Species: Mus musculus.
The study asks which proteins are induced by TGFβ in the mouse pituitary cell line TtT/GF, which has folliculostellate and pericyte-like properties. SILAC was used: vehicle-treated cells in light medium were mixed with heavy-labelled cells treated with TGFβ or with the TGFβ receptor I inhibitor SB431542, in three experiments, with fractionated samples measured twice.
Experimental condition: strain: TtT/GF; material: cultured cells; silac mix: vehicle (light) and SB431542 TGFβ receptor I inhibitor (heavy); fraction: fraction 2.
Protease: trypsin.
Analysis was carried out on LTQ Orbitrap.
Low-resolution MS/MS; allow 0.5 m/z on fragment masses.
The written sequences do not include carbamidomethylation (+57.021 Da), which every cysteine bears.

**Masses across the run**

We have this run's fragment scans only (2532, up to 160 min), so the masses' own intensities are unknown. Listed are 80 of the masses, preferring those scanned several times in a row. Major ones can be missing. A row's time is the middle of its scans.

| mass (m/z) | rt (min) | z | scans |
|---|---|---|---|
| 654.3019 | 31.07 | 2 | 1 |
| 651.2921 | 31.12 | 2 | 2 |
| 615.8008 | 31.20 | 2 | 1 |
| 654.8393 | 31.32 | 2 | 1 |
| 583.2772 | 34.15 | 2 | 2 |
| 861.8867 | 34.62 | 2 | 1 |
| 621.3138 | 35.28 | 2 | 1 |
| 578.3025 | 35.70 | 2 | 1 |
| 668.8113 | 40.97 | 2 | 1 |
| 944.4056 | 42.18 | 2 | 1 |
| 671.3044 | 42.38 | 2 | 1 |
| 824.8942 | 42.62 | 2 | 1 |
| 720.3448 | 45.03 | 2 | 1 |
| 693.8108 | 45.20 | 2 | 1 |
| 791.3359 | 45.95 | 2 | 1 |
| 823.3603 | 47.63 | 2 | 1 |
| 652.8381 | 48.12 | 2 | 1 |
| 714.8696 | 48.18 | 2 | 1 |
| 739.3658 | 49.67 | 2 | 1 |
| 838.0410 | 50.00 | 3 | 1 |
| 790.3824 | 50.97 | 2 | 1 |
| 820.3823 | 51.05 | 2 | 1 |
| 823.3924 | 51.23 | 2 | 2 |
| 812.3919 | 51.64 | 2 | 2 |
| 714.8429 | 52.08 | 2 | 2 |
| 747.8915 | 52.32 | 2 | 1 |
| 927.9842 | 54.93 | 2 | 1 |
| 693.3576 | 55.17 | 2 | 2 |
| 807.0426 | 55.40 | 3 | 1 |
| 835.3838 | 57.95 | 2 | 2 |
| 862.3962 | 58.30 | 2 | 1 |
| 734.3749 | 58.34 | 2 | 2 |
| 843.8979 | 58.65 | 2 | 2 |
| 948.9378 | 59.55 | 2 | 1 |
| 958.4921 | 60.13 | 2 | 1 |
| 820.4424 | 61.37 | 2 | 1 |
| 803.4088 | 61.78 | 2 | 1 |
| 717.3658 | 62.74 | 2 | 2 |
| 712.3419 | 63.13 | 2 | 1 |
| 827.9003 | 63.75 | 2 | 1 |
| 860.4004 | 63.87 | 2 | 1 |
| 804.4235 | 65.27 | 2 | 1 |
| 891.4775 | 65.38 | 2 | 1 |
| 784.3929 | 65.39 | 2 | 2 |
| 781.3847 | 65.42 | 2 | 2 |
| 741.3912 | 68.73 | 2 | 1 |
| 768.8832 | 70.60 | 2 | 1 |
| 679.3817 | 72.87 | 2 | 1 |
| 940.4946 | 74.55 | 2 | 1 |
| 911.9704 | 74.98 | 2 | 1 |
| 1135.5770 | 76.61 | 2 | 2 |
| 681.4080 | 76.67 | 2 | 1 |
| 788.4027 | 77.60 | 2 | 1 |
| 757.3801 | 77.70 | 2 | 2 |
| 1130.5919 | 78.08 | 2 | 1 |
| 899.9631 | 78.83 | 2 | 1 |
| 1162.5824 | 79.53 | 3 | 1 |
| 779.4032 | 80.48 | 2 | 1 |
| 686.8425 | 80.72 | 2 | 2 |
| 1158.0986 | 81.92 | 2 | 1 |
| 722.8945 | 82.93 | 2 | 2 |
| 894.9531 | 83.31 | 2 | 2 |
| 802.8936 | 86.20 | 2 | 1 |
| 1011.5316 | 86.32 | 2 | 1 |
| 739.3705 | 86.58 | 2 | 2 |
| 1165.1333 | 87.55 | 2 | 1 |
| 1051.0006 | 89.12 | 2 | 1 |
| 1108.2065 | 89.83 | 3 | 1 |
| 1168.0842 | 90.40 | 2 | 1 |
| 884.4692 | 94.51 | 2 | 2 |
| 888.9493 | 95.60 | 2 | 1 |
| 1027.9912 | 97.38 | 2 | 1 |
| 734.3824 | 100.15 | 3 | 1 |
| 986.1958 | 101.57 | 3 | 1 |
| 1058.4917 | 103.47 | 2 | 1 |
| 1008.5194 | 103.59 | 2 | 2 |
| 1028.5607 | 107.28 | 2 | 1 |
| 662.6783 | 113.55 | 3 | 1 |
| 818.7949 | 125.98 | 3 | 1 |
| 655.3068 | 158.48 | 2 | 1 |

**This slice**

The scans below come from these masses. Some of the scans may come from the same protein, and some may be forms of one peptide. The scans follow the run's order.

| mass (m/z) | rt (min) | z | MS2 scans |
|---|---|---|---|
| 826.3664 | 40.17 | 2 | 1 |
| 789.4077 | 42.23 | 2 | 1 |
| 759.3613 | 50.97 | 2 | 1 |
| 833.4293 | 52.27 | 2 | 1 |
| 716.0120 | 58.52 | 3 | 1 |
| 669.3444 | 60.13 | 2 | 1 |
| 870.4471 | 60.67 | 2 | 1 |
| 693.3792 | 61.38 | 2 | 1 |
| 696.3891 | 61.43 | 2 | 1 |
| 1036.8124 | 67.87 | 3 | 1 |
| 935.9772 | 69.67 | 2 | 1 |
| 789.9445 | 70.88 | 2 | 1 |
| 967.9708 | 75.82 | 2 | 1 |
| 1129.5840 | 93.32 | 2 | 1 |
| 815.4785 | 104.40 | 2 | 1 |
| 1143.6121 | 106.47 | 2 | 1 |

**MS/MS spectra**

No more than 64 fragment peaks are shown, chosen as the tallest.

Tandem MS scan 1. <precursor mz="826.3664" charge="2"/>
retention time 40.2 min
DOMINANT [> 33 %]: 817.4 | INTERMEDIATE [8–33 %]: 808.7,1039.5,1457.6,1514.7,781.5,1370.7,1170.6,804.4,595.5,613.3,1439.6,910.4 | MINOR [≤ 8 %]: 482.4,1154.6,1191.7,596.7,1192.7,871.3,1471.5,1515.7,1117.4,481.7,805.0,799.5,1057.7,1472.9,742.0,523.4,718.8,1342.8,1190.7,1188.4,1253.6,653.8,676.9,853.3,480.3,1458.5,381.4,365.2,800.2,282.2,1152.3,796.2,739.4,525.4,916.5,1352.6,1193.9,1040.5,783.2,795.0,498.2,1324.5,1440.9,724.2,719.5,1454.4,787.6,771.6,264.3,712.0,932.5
What each peak is:
y4: 482.4
y5 +L: 595.5
y6 +W: 781.5
y7 +E: 910.4
y8 +E: 1039.5
y9 +D: 1154.6
y11 +SE: 1370.7
y12 +S: 1457.6
y13 +G: 1514.7
b6: 613.3
b7 +E: 742.0
b8 +E: 871.3
b10 +WL: 1170.6
b12 +TA: 1342.8
b13 +E: 1471.5
y11-H2O++: 676.9
y12-H2O: 1439.6
b11-H2O: 1253.6
parent-H2O++: 817.4
y8 isotope: 1040.5
y12 isotope: 1458.5
y13 isotope: 1515.7
Best hit: HGSSEDEEWLTAER[+6.0201] - high
Protein: Ubiquitin carboxyl-terminal hydrolase 9X (Usp9x, P70398)

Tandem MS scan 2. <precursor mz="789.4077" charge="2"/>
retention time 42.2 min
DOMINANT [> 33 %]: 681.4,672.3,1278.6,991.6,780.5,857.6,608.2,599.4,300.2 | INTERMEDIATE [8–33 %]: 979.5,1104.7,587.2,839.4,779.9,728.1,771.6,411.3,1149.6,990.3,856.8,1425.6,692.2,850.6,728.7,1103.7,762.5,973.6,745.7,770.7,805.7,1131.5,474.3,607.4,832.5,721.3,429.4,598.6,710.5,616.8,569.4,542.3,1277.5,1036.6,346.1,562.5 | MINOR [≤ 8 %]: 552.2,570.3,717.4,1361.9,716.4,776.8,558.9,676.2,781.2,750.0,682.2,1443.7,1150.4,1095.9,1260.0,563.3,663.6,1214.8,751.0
What each peak is:
y2 +FK[+6.0201]: 300.2
y3 +E: 429.4
y4 +I: 542.3
y5 +G: 599.4
y7 +EE: 857.6
y8 +K[+6.0201]: 991.6
y9 +L: 1104.7
y10++ +Q: 616.8
y11 +E: 1361.9
y11++: 681.4
b3 +SEE: 346.1
b4 +Q: 474.3
b5 +L: 587.2
b6 +K[+6.0201]: 721.3
b7 +E: 850.6
b8 +E: 979.5
b9 +G: 1036.6
b10 +I: 1149.6
b11 +E: 1278.6
b12 +F: 1425.6
y3-H2O: 411.3
y6-H2O: 710.5
y8-H2O: 973.6
y10-H2O: 1214.8
b5-H2O: 569.4
b7-H2O: 832.5
b10-H2O: 1131.5
parent-H2O++: 780.5
b10 isotope: 1150.4
Best hit: SEEQLK[+6.0201]EEGIEFK[+6.0201] - high
Protein: Dihydrolipoyl dehydrogenase, mitochondrial (Dld, O08749)

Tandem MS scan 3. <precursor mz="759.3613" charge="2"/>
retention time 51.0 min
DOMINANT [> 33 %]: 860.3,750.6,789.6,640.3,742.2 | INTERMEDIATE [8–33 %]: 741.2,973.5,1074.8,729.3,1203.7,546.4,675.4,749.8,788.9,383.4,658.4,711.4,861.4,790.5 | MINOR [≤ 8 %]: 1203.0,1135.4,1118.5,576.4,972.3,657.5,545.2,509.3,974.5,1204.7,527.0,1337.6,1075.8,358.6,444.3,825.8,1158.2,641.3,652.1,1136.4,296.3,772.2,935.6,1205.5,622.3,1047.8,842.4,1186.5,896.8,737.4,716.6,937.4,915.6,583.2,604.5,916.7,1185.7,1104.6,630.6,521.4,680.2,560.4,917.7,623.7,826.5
What each peak is:
y2 +DR[+6.0201]: 296.3
y3 +S: 383.4
y4 +Y: 546.4
y5 +E: 675.4
y6 +N: 789.6
y7 +A: 860.3
y8 +I: 973.5
y9 +T: 1074.8
y10 +E: 1203.7
b5: 444.3
b6 +T: 545.2
b7 +I: 658.4
b8 +A: 729.3
b11 +NEY: 1135.4
b13 +SD: 1337.6
y7-H2O: 842.4
y10-H2O: 1185.7
b7-H2O: 640.3
b8-H2O: 711.4
b9-NH3: 826.5
b11-NH3: 1118.5
parent-H2O++: 750.6
b7-H2O isotope: 641.3
y6 isotope: 790.5
y7 isotope: 861.4
y8 isotope: 974.5
y9 isotope: 1075.8
b11 isotope: 1136.4
Best hit: SGGIETIANEYSDR[+6.0201] - high
Protein: Heat shock 70 kDa protein 4L (Hspa4l, P48722)

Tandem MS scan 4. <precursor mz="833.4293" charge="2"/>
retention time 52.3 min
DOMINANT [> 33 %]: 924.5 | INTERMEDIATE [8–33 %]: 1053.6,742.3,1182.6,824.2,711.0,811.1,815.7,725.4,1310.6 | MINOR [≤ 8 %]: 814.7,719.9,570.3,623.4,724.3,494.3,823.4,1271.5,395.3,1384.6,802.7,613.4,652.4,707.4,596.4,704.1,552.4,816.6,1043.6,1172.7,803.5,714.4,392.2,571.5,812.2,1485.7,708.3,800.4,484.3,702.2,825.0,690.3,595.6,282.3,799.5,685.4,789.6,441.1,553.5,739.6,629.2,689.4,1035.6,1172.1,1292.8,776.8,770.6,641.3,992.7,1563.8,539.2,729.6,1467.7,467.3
What each peak is:
y2 +TR[+6.0201]: 282.3
y3 +I: 395.3
y4 +V: 494.3
y5 +E: 623.4
y8 +PGF: 924.5
y9 +E: 1053.6
y10 +E: 1182.6
y11 +Q: 1310.6
y12++ +Q: 719.9
b4: 484.3
b5 +E: 613.4
b6 +E: 742.3
b9 +PGF: 1043.6
b11 +EV: 1271.5
b12 +I: 1384.6
b13 +T: 1485.7
y9-H2O: 1035.6
y12-H2O++: 711.0
b4-NH3: 467.3
b5-NH3: 596.4
b6-H2O: 724.3
b6-NH3: 725.4
b13-H2O: 1467.7
a6: 714.4
parent-H2O++: 824.2
Best hit: INQQEEPGFEVITR[+6.0201] - high
Protein: TBC1 domain family member 15 (Tbc1d15, Q9CXF4)

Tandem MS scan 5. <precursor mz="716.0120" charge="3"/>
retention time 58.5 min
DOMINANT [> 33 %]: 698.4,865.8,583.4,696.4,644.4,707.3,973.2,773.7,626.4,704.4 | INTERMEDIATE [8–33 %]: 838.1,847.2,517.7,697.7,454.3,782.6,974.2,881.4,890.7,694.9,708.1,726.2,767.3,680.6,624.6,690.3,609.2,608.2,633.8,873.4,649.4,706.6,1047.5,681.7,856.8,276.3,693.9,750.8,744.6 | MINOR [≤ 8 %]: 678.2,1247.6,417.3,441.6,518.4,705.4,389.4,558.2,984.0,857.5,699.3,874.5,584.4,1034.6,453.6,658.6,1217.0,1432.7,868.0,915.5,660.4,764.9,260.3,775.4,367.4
What each peak is:
y2 +WR[+6.0201]: 367.4
y3 +S: 454.3
y4 +E: 583.4
y5 +I: 696.4
y6 +A: 767.3
y7 +N: 881.4
y14++: 865.8
y16++ +TD: 973.2
y16+++: 649.4
b4: 417.3
b12++: 690.3
b13++ +A: 726.2
b14++ +I: 782.6
b15++ +E: 847.2
b16++ +S: 890.7
b9-H2O: 1047.5
b11-H2O: 1247.6
b13-H2O: 1432.7
b15-H2O++: 838.1
b14-H2O++ or b7: 773.7
y4 isotope: 584.4
Best hit: EATDPR[+6.0201]PYEAENAIESWR[+6.0201] - high
Protein: F-actin-capping protein subunit alpha-2 (Capza2, P47754)

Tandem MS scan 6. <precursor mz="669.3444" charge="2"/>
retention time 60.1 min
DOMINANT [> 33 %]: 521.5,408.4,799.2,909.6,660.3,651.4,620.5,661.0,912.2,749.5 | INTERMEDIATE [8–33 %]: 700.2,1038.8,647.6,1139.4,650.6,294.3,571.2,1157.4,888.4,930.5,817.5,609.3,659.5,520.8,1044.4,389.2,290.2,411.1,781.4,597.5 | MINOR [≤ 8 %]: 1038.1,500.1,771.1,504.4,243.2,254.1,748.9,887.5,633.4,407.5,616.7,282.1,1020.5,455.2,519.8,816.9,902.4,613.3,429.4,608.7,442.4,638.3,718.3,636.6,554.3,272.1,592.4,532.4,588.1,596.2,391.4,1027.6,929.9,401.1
What each peak is:
y2 +LR[+6.0201]: 294.3
y3 +N: 408.4
y4 +I: 521.5
y5 +V: 620.5
y6 +E: 749.5
y7 +C: 909.6
y8 +E: 1038.8
y8++: 519.8
b4: 429.4
b6 +CE: 718.3
b7 +V: 817.5
b8 +I: 930.5
b9 +N: 1044.4
y4-NH3: 504.4
b5-H2O: 571.2
b9-NH3: 1027.6
parent-H2O++: 660.3
Best hit: EGIECEVINLR[+6.0201] - high
Protein: Pyruvate dehydrogenase E1 component subunit beta, mitochondrial (Pdhb, Q9D051)

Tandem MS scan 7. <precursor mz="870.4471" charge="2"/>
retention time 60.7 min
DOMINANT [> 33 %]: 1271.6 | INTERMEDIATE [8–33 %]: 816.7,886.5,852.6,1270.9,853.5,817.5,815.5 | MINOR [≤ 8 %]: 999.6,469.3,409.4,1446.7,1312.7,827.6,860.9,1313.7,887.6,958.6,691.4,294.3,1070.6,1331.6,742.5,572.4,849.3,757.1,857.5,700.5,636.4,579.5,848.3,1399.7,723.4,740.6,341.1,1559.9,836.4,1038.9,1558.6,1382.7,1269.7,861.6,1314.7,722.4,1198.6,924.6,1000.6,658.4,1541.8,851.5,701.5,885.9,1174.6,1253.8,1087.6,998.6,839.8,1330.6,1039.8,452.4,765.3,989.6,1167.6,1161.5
What each peak is:
y2 +IR[+6.0201]: 294.3
y3 +D: 409.4
y5 +AV: 579.5
y6 +Y: 742.5
y7 +D: 857.5
y8 +T: 958.6
y9 +E: 1087.6
y10 +S: 1174.6
y11 +P: 1271.6
y12 +Q: 1399.7
y12++: 700.5
y13++ +I: 757.1
b4: 469.3
b9: 998.6
b10 +Y: 1161.5
b12 +AV: 1331.6
b13 +D: 1446.7
b14 +I: 1559.9
y9-NH3: 1070.6
y12-NH3: 1382.7
b4-NH3: 452.4
b7-NH3: 765.3
b14-H2O: 1541.8
parent-H2O++: 861.6
Best hit: LNIQPSETDYAVDIR[+6.0201] - high
Protein: UDP-glucose:glycoprotein glucosyltransferase 1 (Uggt1, Q6P5E4)

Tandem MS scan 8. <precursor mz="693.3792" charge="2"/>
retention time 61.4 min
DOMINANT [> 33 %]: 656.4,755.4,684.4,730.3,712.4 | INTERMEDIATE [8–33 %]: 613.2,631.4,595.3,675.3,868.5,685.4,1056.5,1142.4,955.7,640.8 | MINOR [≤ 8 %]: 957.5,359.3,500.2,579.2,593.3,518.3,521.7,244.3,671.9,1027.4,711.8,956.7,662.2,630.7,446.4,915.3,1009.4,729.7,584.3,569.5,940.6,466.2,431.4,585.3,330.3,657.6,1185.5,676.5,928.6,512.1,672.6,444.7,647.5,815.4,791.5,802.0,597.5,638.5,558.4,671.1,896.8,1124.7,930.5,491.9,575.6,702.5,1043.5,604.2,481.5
What each peak is:
y2 +PK: 244.3
y3 +D: 359.3
y4 +S: 446.4
y6 +PL: 656.4
y7 +V: 755.4
y8 +L: 868.5
y9 +S: 955.7
y10 +T: 1056.5
b3 +SLE: 330.3
b4 +T: 431.4
b5 +S: 518.3
b6 +L: 631.4
b7 +V: 730.3
b9 +PL: 940.6
b11 +SD: 1142.4
y6-H2O: 638.5
y12-H2O++: 640.8
b5-H2O: 500.2
b6-H2O: 613.2
b7-H2O: 712.4
b11-H2O: 1124.7
parent-H2O++: 684.4
y6 isotope: 657.6
y9 isotope: 956.7
Best hit: SLETSLVPLSDPK - high
Protein: Galactokinase (Galk1, Q9R0N0)

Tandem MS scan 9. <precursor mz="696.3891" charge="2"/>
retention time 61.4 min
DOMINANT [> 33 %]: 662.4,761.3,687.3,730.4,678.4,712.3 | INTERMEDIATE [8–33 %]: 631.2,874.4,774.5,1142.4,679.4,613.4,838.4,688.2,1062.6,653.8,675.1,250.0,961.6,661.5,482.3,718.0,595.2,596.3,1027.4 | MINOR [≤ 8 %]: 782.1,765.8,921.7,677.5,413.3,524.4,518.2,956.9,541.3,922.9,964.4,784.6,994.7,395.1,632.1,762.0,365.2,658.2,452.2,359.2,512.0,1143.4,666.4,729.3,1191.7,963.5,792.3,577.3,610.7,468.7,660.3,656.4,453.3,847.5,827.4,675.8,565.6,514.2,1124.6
Against scan 8, this peptide measures about 6.02 Da heavier. Recurring here: that scan's b5, b6, b7 and b11. Shifted by that mass: that scan's y2 to 250.0, y3 to 365.2, y4 to 452.2, y6 to 662.4, y7 to 761.3.
What each peak is:
y2 +PK[+6.0201]: 250.0
y3 +D: 365.2
y4 +S: 452.2
y6 +PL: 662.4
y7 +V: 761.3
y8 +L: 874.4
y9 +S: 961.6
y10 +T: 1062.6
y11 +E: 1191.7
b5: 518.2
b6 +L: 631.2
b7 +V: 730.4
b8 +P: 827.4
b10 +LS: 1027.4
b11 +D: 1142.4
b6-H2O: 613.4
b7-H2O: 712.3
b11-H2O: 1124.6
parent-H2O++: 687.3
b6 isotope: 632.1
b11 isotope: 1143.4
Best hit: SLETSLVPLSDPK[+6.0201] - high
Protein: Galactokinase (Galk1, Q9R0N0)

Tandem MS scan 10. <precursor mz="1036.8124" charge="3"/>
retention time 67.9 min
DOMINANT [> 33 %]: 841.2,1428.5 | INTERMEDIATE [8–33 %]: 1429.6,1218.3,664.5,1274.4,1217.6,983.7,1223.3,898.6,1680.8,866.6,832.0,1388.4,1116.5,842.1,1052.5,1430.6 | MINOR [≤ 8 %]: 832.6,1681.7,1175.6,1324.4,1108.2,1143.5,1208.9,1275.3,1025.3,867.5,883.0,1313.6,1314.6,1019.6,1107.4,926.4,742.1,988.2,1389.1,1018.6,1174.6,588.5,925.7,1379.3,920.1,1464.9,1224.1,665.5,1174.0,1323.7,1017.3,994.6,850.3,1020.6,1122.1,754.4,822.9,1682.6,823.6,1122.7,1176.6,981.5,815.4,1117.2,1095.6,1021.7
What each peak is:
y5: 664.5
y7 +SD: 866.6
y8 +D: 981.5
y10 +HG: 1175.6
y13++ +GSY: 742.1
y15 +PT: 1680.8
y15++: 841.2
y16++ +D: 898.6
y18++ +GI: 983.7
y19++ +H: 1052.5
y20++ +E: 1116.5
y21++ +D: 1174.0
y22++ +S: 1217.6
y23++ +I: 1274.4
y24++ +V: 1323.7
y25++ +E: 1388.4
b9: 1143.5
b11 +GI: 1313.6
b12 +D: 1428.5
b20++: 1122.1
b22++ +SD: 1223.3
y15-H2O++: 832.0
y5 isotope: 665.5
y7 isotope: 867.5
y10 isotope: 1176.6
b12 isotope: 1429.6
y15 isotope: 1681.7
Best hit: FWEVISDEHGIDPTGSYHGDSDLQLER[+6.0201] - high
Protein: Tubulin beta-2A chain (Tubb2a, Q7TMM9) (or a close relative)

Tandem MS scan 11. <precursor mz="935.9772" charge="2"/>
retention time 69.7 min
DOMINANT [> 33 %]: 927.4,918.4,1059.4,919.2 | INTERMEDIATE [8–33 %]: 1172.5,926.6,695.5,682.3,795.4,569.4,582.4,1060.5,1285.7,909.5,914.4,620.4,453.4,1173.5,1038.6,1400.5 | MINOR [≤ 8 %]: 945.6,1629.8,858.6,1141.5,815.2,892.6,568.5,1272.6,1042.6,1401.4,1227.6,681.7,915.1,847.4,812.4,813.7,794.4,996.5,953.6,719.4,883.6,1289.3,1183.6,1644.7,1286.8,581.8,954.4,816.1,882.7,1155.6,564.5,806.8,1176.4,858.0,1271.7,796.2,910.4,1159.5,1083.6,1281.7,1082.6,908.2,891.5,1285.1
What each peak is:
y5: 582.4
y6 +I: 695.5
y7 +Y: 858.6
y8 +S: 945.6
y9 +N: 1059.4
y10 +L: 1172.5
y11 +L: 1285.7
y14 +TQD: 1629.8
b7: 812.4
b8 +N: 926.6
y5-H2O: 564.5
y9-NH3: 1042.6
y10-NH3: 1155.6
b5-H2O: 568.5
b5-NH3: 569.4
b6-H2O: 681.7
b6-NH3: 682.3
b7-H2O: 794.4
b7-NH3: 795.4
b8-NH3: 909.5
b9-NH3: 996.5
b10-NH3: 1159.5
b11-H2O: 1271.7
y4 or b4-H2O: 453.4
y12 or b12-H2O: 1400.5
parent-H2O++: 927.4
b7-NH3 isotope: 796.2
b8-NH3 isotope: 910.4
y9 isotope: 1060.5
y10 isotope: 1173.5
y11 isotope: 1286.8
Best hit: QLTQDLLNSYIENEGK[+6.0201] - high
Protein: Heat shock 70 kDa protein 4L (Hspa4l, P48722)

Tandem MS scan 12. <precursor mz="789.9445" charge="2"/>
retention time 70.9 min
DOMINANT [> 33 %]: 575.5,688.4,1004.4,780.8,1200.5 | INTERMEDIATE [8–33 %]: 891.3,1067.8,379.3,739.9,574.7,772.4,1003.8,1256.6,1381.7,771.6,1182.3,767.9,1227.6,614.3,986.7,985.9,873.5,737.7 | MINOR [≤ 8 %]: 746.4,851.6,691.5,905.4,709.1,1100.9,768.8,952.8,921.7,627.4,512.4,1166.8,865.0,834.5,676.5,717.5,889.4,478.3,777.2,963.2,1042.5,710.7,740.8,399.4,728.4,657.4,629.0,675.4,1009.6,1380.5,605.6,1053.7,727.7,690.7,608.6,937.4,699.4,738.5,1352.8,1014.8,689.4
What each peak is:
y3 +PTR[+6.0201]: 379.3
y4 +V: 478.3
y5 +P: 575.5
y6 +I: 688.4
y7 +Y: 851.6
y9 +DT: 1067.8
y10 +V: 1166.8
y12 +DA: 1352.8
b5: 512.4
b6 +D: 627.4
b7 +T: 728.4
b8 +Y: 891.3
b9 +I: 1004.4
b11 +PV: 1200.5
y7-NH3: 834.5
b8-H2O: 873.5
b9-H2O: 986.7
parent-H2O++: 780.8
y6 isotope: 689.4
Best hit: LLDAVDTYIPVPTR[+6.0201] - high
Protein: Elongation factor Tu, mitochondrial (Tufm, Q8BFR5)

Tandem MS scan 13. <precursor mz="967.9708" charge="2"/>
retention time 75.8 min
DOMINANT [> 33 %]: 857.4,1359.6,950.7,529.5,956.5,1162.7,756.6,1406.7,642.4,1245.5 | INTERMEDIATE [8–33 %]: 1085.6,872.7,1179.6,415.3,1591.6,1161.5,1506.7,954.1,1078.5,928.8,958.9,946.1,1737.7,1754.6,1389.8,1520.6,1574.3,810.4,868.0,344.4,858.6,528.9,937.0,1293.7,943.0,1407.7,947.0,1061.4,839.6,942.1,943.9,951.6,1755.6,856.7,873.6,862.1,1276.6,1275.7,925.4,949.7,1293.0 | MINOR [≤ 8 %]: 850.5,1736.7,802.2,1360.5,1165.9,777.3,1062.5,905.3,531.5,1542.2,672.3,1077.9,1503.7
What each peak is:
y2 +YR[+6.0201]: 344.4
y3 +A: 415.3
y4 +N: 529.5
y5 +L: 642.4
y6 +N: 756.6
y7 +T: 857.4
y8 +V: 956.5
y9 +E: 1085.6
y10 +C: 1245.5
y11 +N: 1359.6
y12 +F: 1506.7
y13++ +L: 810.4
y14++ +D: 868.0
b7: 850.5
b9 +EV: 1078.5
b10 +T: 1179.6
b11 +N: 1293.7
b12 +L: 1406.7
b13 +N: 1520.6
b14 +A: 1591.6
y7-H2O: 839.6
b6-H2O: 672.3
b9-NH3: 1061.4
b10-H2O: 1161.5
b11-NH3: 1276.6
b13-NH3: 1503.7
b15-H2O: 1736.7
b15-NH3: 1737.7
parent-H2O++: 958.9
y7 isotope: 858.6
b9-NH3 isotope: 1062.5
y11 isotope: 1360.5
b12 isotope: 1407.7
Best hit: SLDLFNCEVTNLNAYR[+6.0201] - high
Protein: Acidic leucine-rich nuclear phosphoprotein 32 family member A (Anp32a, O35381)

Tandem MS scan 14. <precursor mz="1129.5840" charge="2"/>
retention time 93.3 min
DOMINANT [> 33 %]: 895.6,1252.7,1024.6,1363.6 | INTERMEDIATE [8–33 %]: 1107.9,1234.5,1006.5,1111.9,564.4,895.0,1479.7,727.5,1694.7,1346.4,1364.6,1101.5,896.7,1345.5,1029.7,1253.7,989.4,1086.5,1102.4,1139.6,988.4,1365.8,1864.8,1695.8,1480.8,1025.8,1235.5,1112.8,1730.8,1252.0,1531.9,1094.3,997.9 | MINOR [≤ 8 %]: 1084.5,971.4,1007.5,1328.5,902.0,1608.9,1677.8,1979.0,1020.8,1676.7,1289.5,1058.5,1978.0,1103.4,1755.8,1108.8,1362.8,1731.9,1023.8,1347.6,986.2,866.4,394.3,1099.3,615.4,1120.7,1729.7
What each peak is:
y3 +IQK[+6.0201]: 394.3
y5 +GL: 564.4
y6 +Y: 727.5
y8 +PA: 895.6
y9 +E: 1024.6
y10 +D: 1139.6
y11 +L: 1252.7
y13 +NL: 1479.7
y14 +E: 1608.9
y15 +F: 1755.8
y17++ +QS: 986.2
y18++ +S: 1029.7
y19++ +L: 1086.5
b9: 1006.5
b11 +LD: 1234.5
b12 +E: 1363.6
b15 +PAY: 1694.7
b17 +GL: 1864.8
b18 +I: 1978.0
b9-H2O: 988.4
b9-NH3: 989.4
b10-H2O: 1101.5
b12-H2O: 1345.5
b15-H2O: 1676.7
parent-H2O++: 1120.7
y8 isotope: 896.7
y9 isotope: 1025.8
b10-H2O isotope: 1102.4
b11 isotope: 1235.5
y11 isotope: 1253.7
b12 isotope: 1364.6
y13 isotope: 1480.8
b15 isotope: 1695.8
b18 isotope: 1979.0
Best hit: SLSQSFENLLDEPAYGLIQK[+6.0201] - high
Protein: TBC1 domain family member 15 (Tbc1d15, Q9CXF4)

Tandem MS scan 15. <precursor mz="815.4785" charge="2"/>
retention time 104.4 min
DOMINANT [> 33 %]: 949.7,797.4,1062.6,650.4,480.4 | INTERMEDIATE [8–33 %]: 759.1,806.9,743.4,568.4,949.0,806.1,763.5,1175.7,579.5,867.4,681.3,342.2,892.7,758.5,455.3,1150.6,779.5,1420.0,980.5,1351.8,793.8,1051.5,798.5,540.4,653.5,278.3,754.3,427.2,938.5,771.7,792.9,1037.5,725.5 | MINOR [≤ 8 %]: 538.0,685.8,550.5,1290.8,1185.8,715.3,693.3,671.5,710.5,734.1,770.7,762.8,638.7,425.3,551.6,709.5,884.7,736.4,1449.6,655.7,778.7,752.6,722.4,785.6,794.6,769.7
What each peak is:
y4: 480.4
y5 +V: 579.5
y6 +A: 650.4
y7 +I: 763.5
y8 +E: 892.7
y9 +G: 949.7
y10 +L: 1062.6
y11 +I: 1175.7
y12 +D: 1290.8
y13 +E: 1420.0
y14++ +P: 759.1
b4: 455.3
b5 +I: 568.4
b6 +L: 681.3
b8 +GE: 867.4
b9 +I: 980.5
b10 +A: 1051.5
b11 +V: 1150.6
a4: 427.2
a5: 540.4
a6: 653.5
parent-H2O++: 806.9
Best hit: IPEDILGEIAVSIVR[+6.0201] - high
Protein: Dual specificity mitogen-activated protein kinase kinase 3 (Map2k3, O09110)

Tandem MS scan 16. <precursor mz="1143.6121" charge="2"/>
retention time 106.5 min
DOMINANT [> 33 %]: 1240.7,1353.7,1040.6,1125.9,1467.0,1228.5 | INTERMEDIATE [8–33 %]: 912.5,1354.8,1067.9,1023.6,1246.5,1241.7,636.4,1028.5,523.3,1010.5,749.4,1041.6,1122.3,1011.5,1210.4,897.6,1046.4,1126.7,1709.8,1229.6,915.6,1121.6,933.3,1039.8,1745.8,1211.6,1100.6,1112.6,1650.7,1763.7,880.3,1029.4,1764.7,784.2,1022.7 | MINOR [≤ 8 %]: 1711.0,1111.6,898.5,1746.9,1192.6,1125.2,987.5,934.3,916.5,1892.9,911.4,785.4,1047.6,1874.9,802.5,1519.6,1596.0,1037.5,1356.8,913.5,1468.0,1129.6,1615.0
What each peak is:
y4: 523.3
y5 +L: 636.4
y6 +L: 749.4
y7 +Y: 912.5
y8 +Q: 1040.6
y10 +TV: 1240.7
y11 +L: 1353.7
y12 +I: 1467.0
y13 +E: 1596.0
y14 +N: 1709.8
b9: 933.3
b10 +L: 1046.4
b12 +TV: 1246.5
b15 +QYL: 1650.7
b16 +L: 1763.7
b17 +E: 1892.9
y8-NH3: 1023.6
y9-H2O: 1121.6
b10-H2O: 1028.5
b11-H2O: 1129.6
b12-H2O: 1228.5
b14-H2O: 1519.6
b16-H2O: 1745.8
b17-H2O: 1874.9
y7 isotope: 913.5
b9 isotope: 934.3
y8 isotope: 1041.6
b10 isotope: 1047.6
y10 isotope: 1241.7
y11 isotope: 1354.8
y12 isotope: 1468.0
y14 isotope: 1711.0
b16 isotope: 1764.7
Best hit: TTGSTENEILTVQYLLEQIK[+6.0201] - high
Protein: Endoplasmic reticulum metallopeptidase 1 (Ermp1, Q3UVK0)

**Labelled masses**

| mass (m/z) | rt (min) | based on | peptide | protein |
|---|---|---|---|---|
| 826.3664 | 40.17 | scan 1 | HGSSEDEEWLTAER[+6.0201] | Usp9x |
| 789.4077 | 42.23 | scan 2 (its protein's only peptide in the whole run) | SEEQLK[+6.0201]EEGIEFK[+6.0201] | Dld (rests on one peptide) |
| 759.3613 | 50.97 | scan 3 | SGGIETIANEYSDR[+6.0201] | Hspa4l |
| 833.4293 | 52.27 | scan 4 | INQQEEPGFEVITR[+6.0201] | Tbc1d15 |
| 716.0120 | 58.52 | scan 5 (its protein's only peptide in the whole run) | EATDPR[+6.0201]PYEAENAIESWR[+6.0201] | Capza2 (rests on one peptide) |
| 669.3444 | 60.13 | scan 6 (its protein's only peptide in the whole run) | EGIECEVINLR[+6.0201] | Pdhb (rests on one peptide) |
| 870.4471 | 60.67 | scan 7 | LNIQPSETDYAVDIR[+6.0201] | Uggt1 |
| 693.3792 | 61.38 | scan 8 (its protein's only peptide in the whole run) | SLETSLVPLSDPK | Galk1 (rests on one peptide) |
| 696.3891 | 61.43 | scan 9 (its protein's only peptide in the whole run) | SLETSLVPLSDPK[+6.0201] | Galk1 (rests on one peptide) |
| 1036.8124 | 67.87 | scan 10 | FWEVISDEHGIDPTGSYHGDSDLQLER[+6.0201] | Tubb2a (or a close relative) |
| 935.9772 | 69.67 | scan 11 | QLTQDLLNSYIENEGK[+6.0201] | Hspa4l |
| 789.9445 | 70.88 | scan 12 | LLDAVDTYIPVPTR[+6.0201] | Tufm |
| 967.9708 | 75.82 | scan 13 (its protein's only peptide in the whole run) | SLDLFNCEVTNLNAYR[+6.0201] | Anp32a (rests on one peptide) |
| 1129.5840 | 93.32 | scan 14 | SLSQSFENLLDEPAYGLIQK[+6.0201] | Tbc1d15 |
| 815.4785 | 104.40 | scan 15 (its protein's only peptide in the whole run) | IPEDILGEIAVSIVR[+6.0201] | Map2k3 (rests on one peptide) |
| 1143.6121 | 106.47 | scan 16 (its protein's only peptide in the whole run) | TTGSTENEILTVQYLLEQIK[+6.0201] | Ermp1 (rests on one peptide) |

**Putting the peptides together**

- Scans 3 and 11: 2 peptides of Heat shock 70 kDa protein 4L (Hspa4l, P48722). These scans cover residues 20-33 and 591-606 of its 838 residues.
- Scans 4 and 14: 2 peptides of TBC1 domain family member 15 (Tbc1d15, Q9CXF4). These scans cover residues 201-220 and 272-285 of its 671 residues.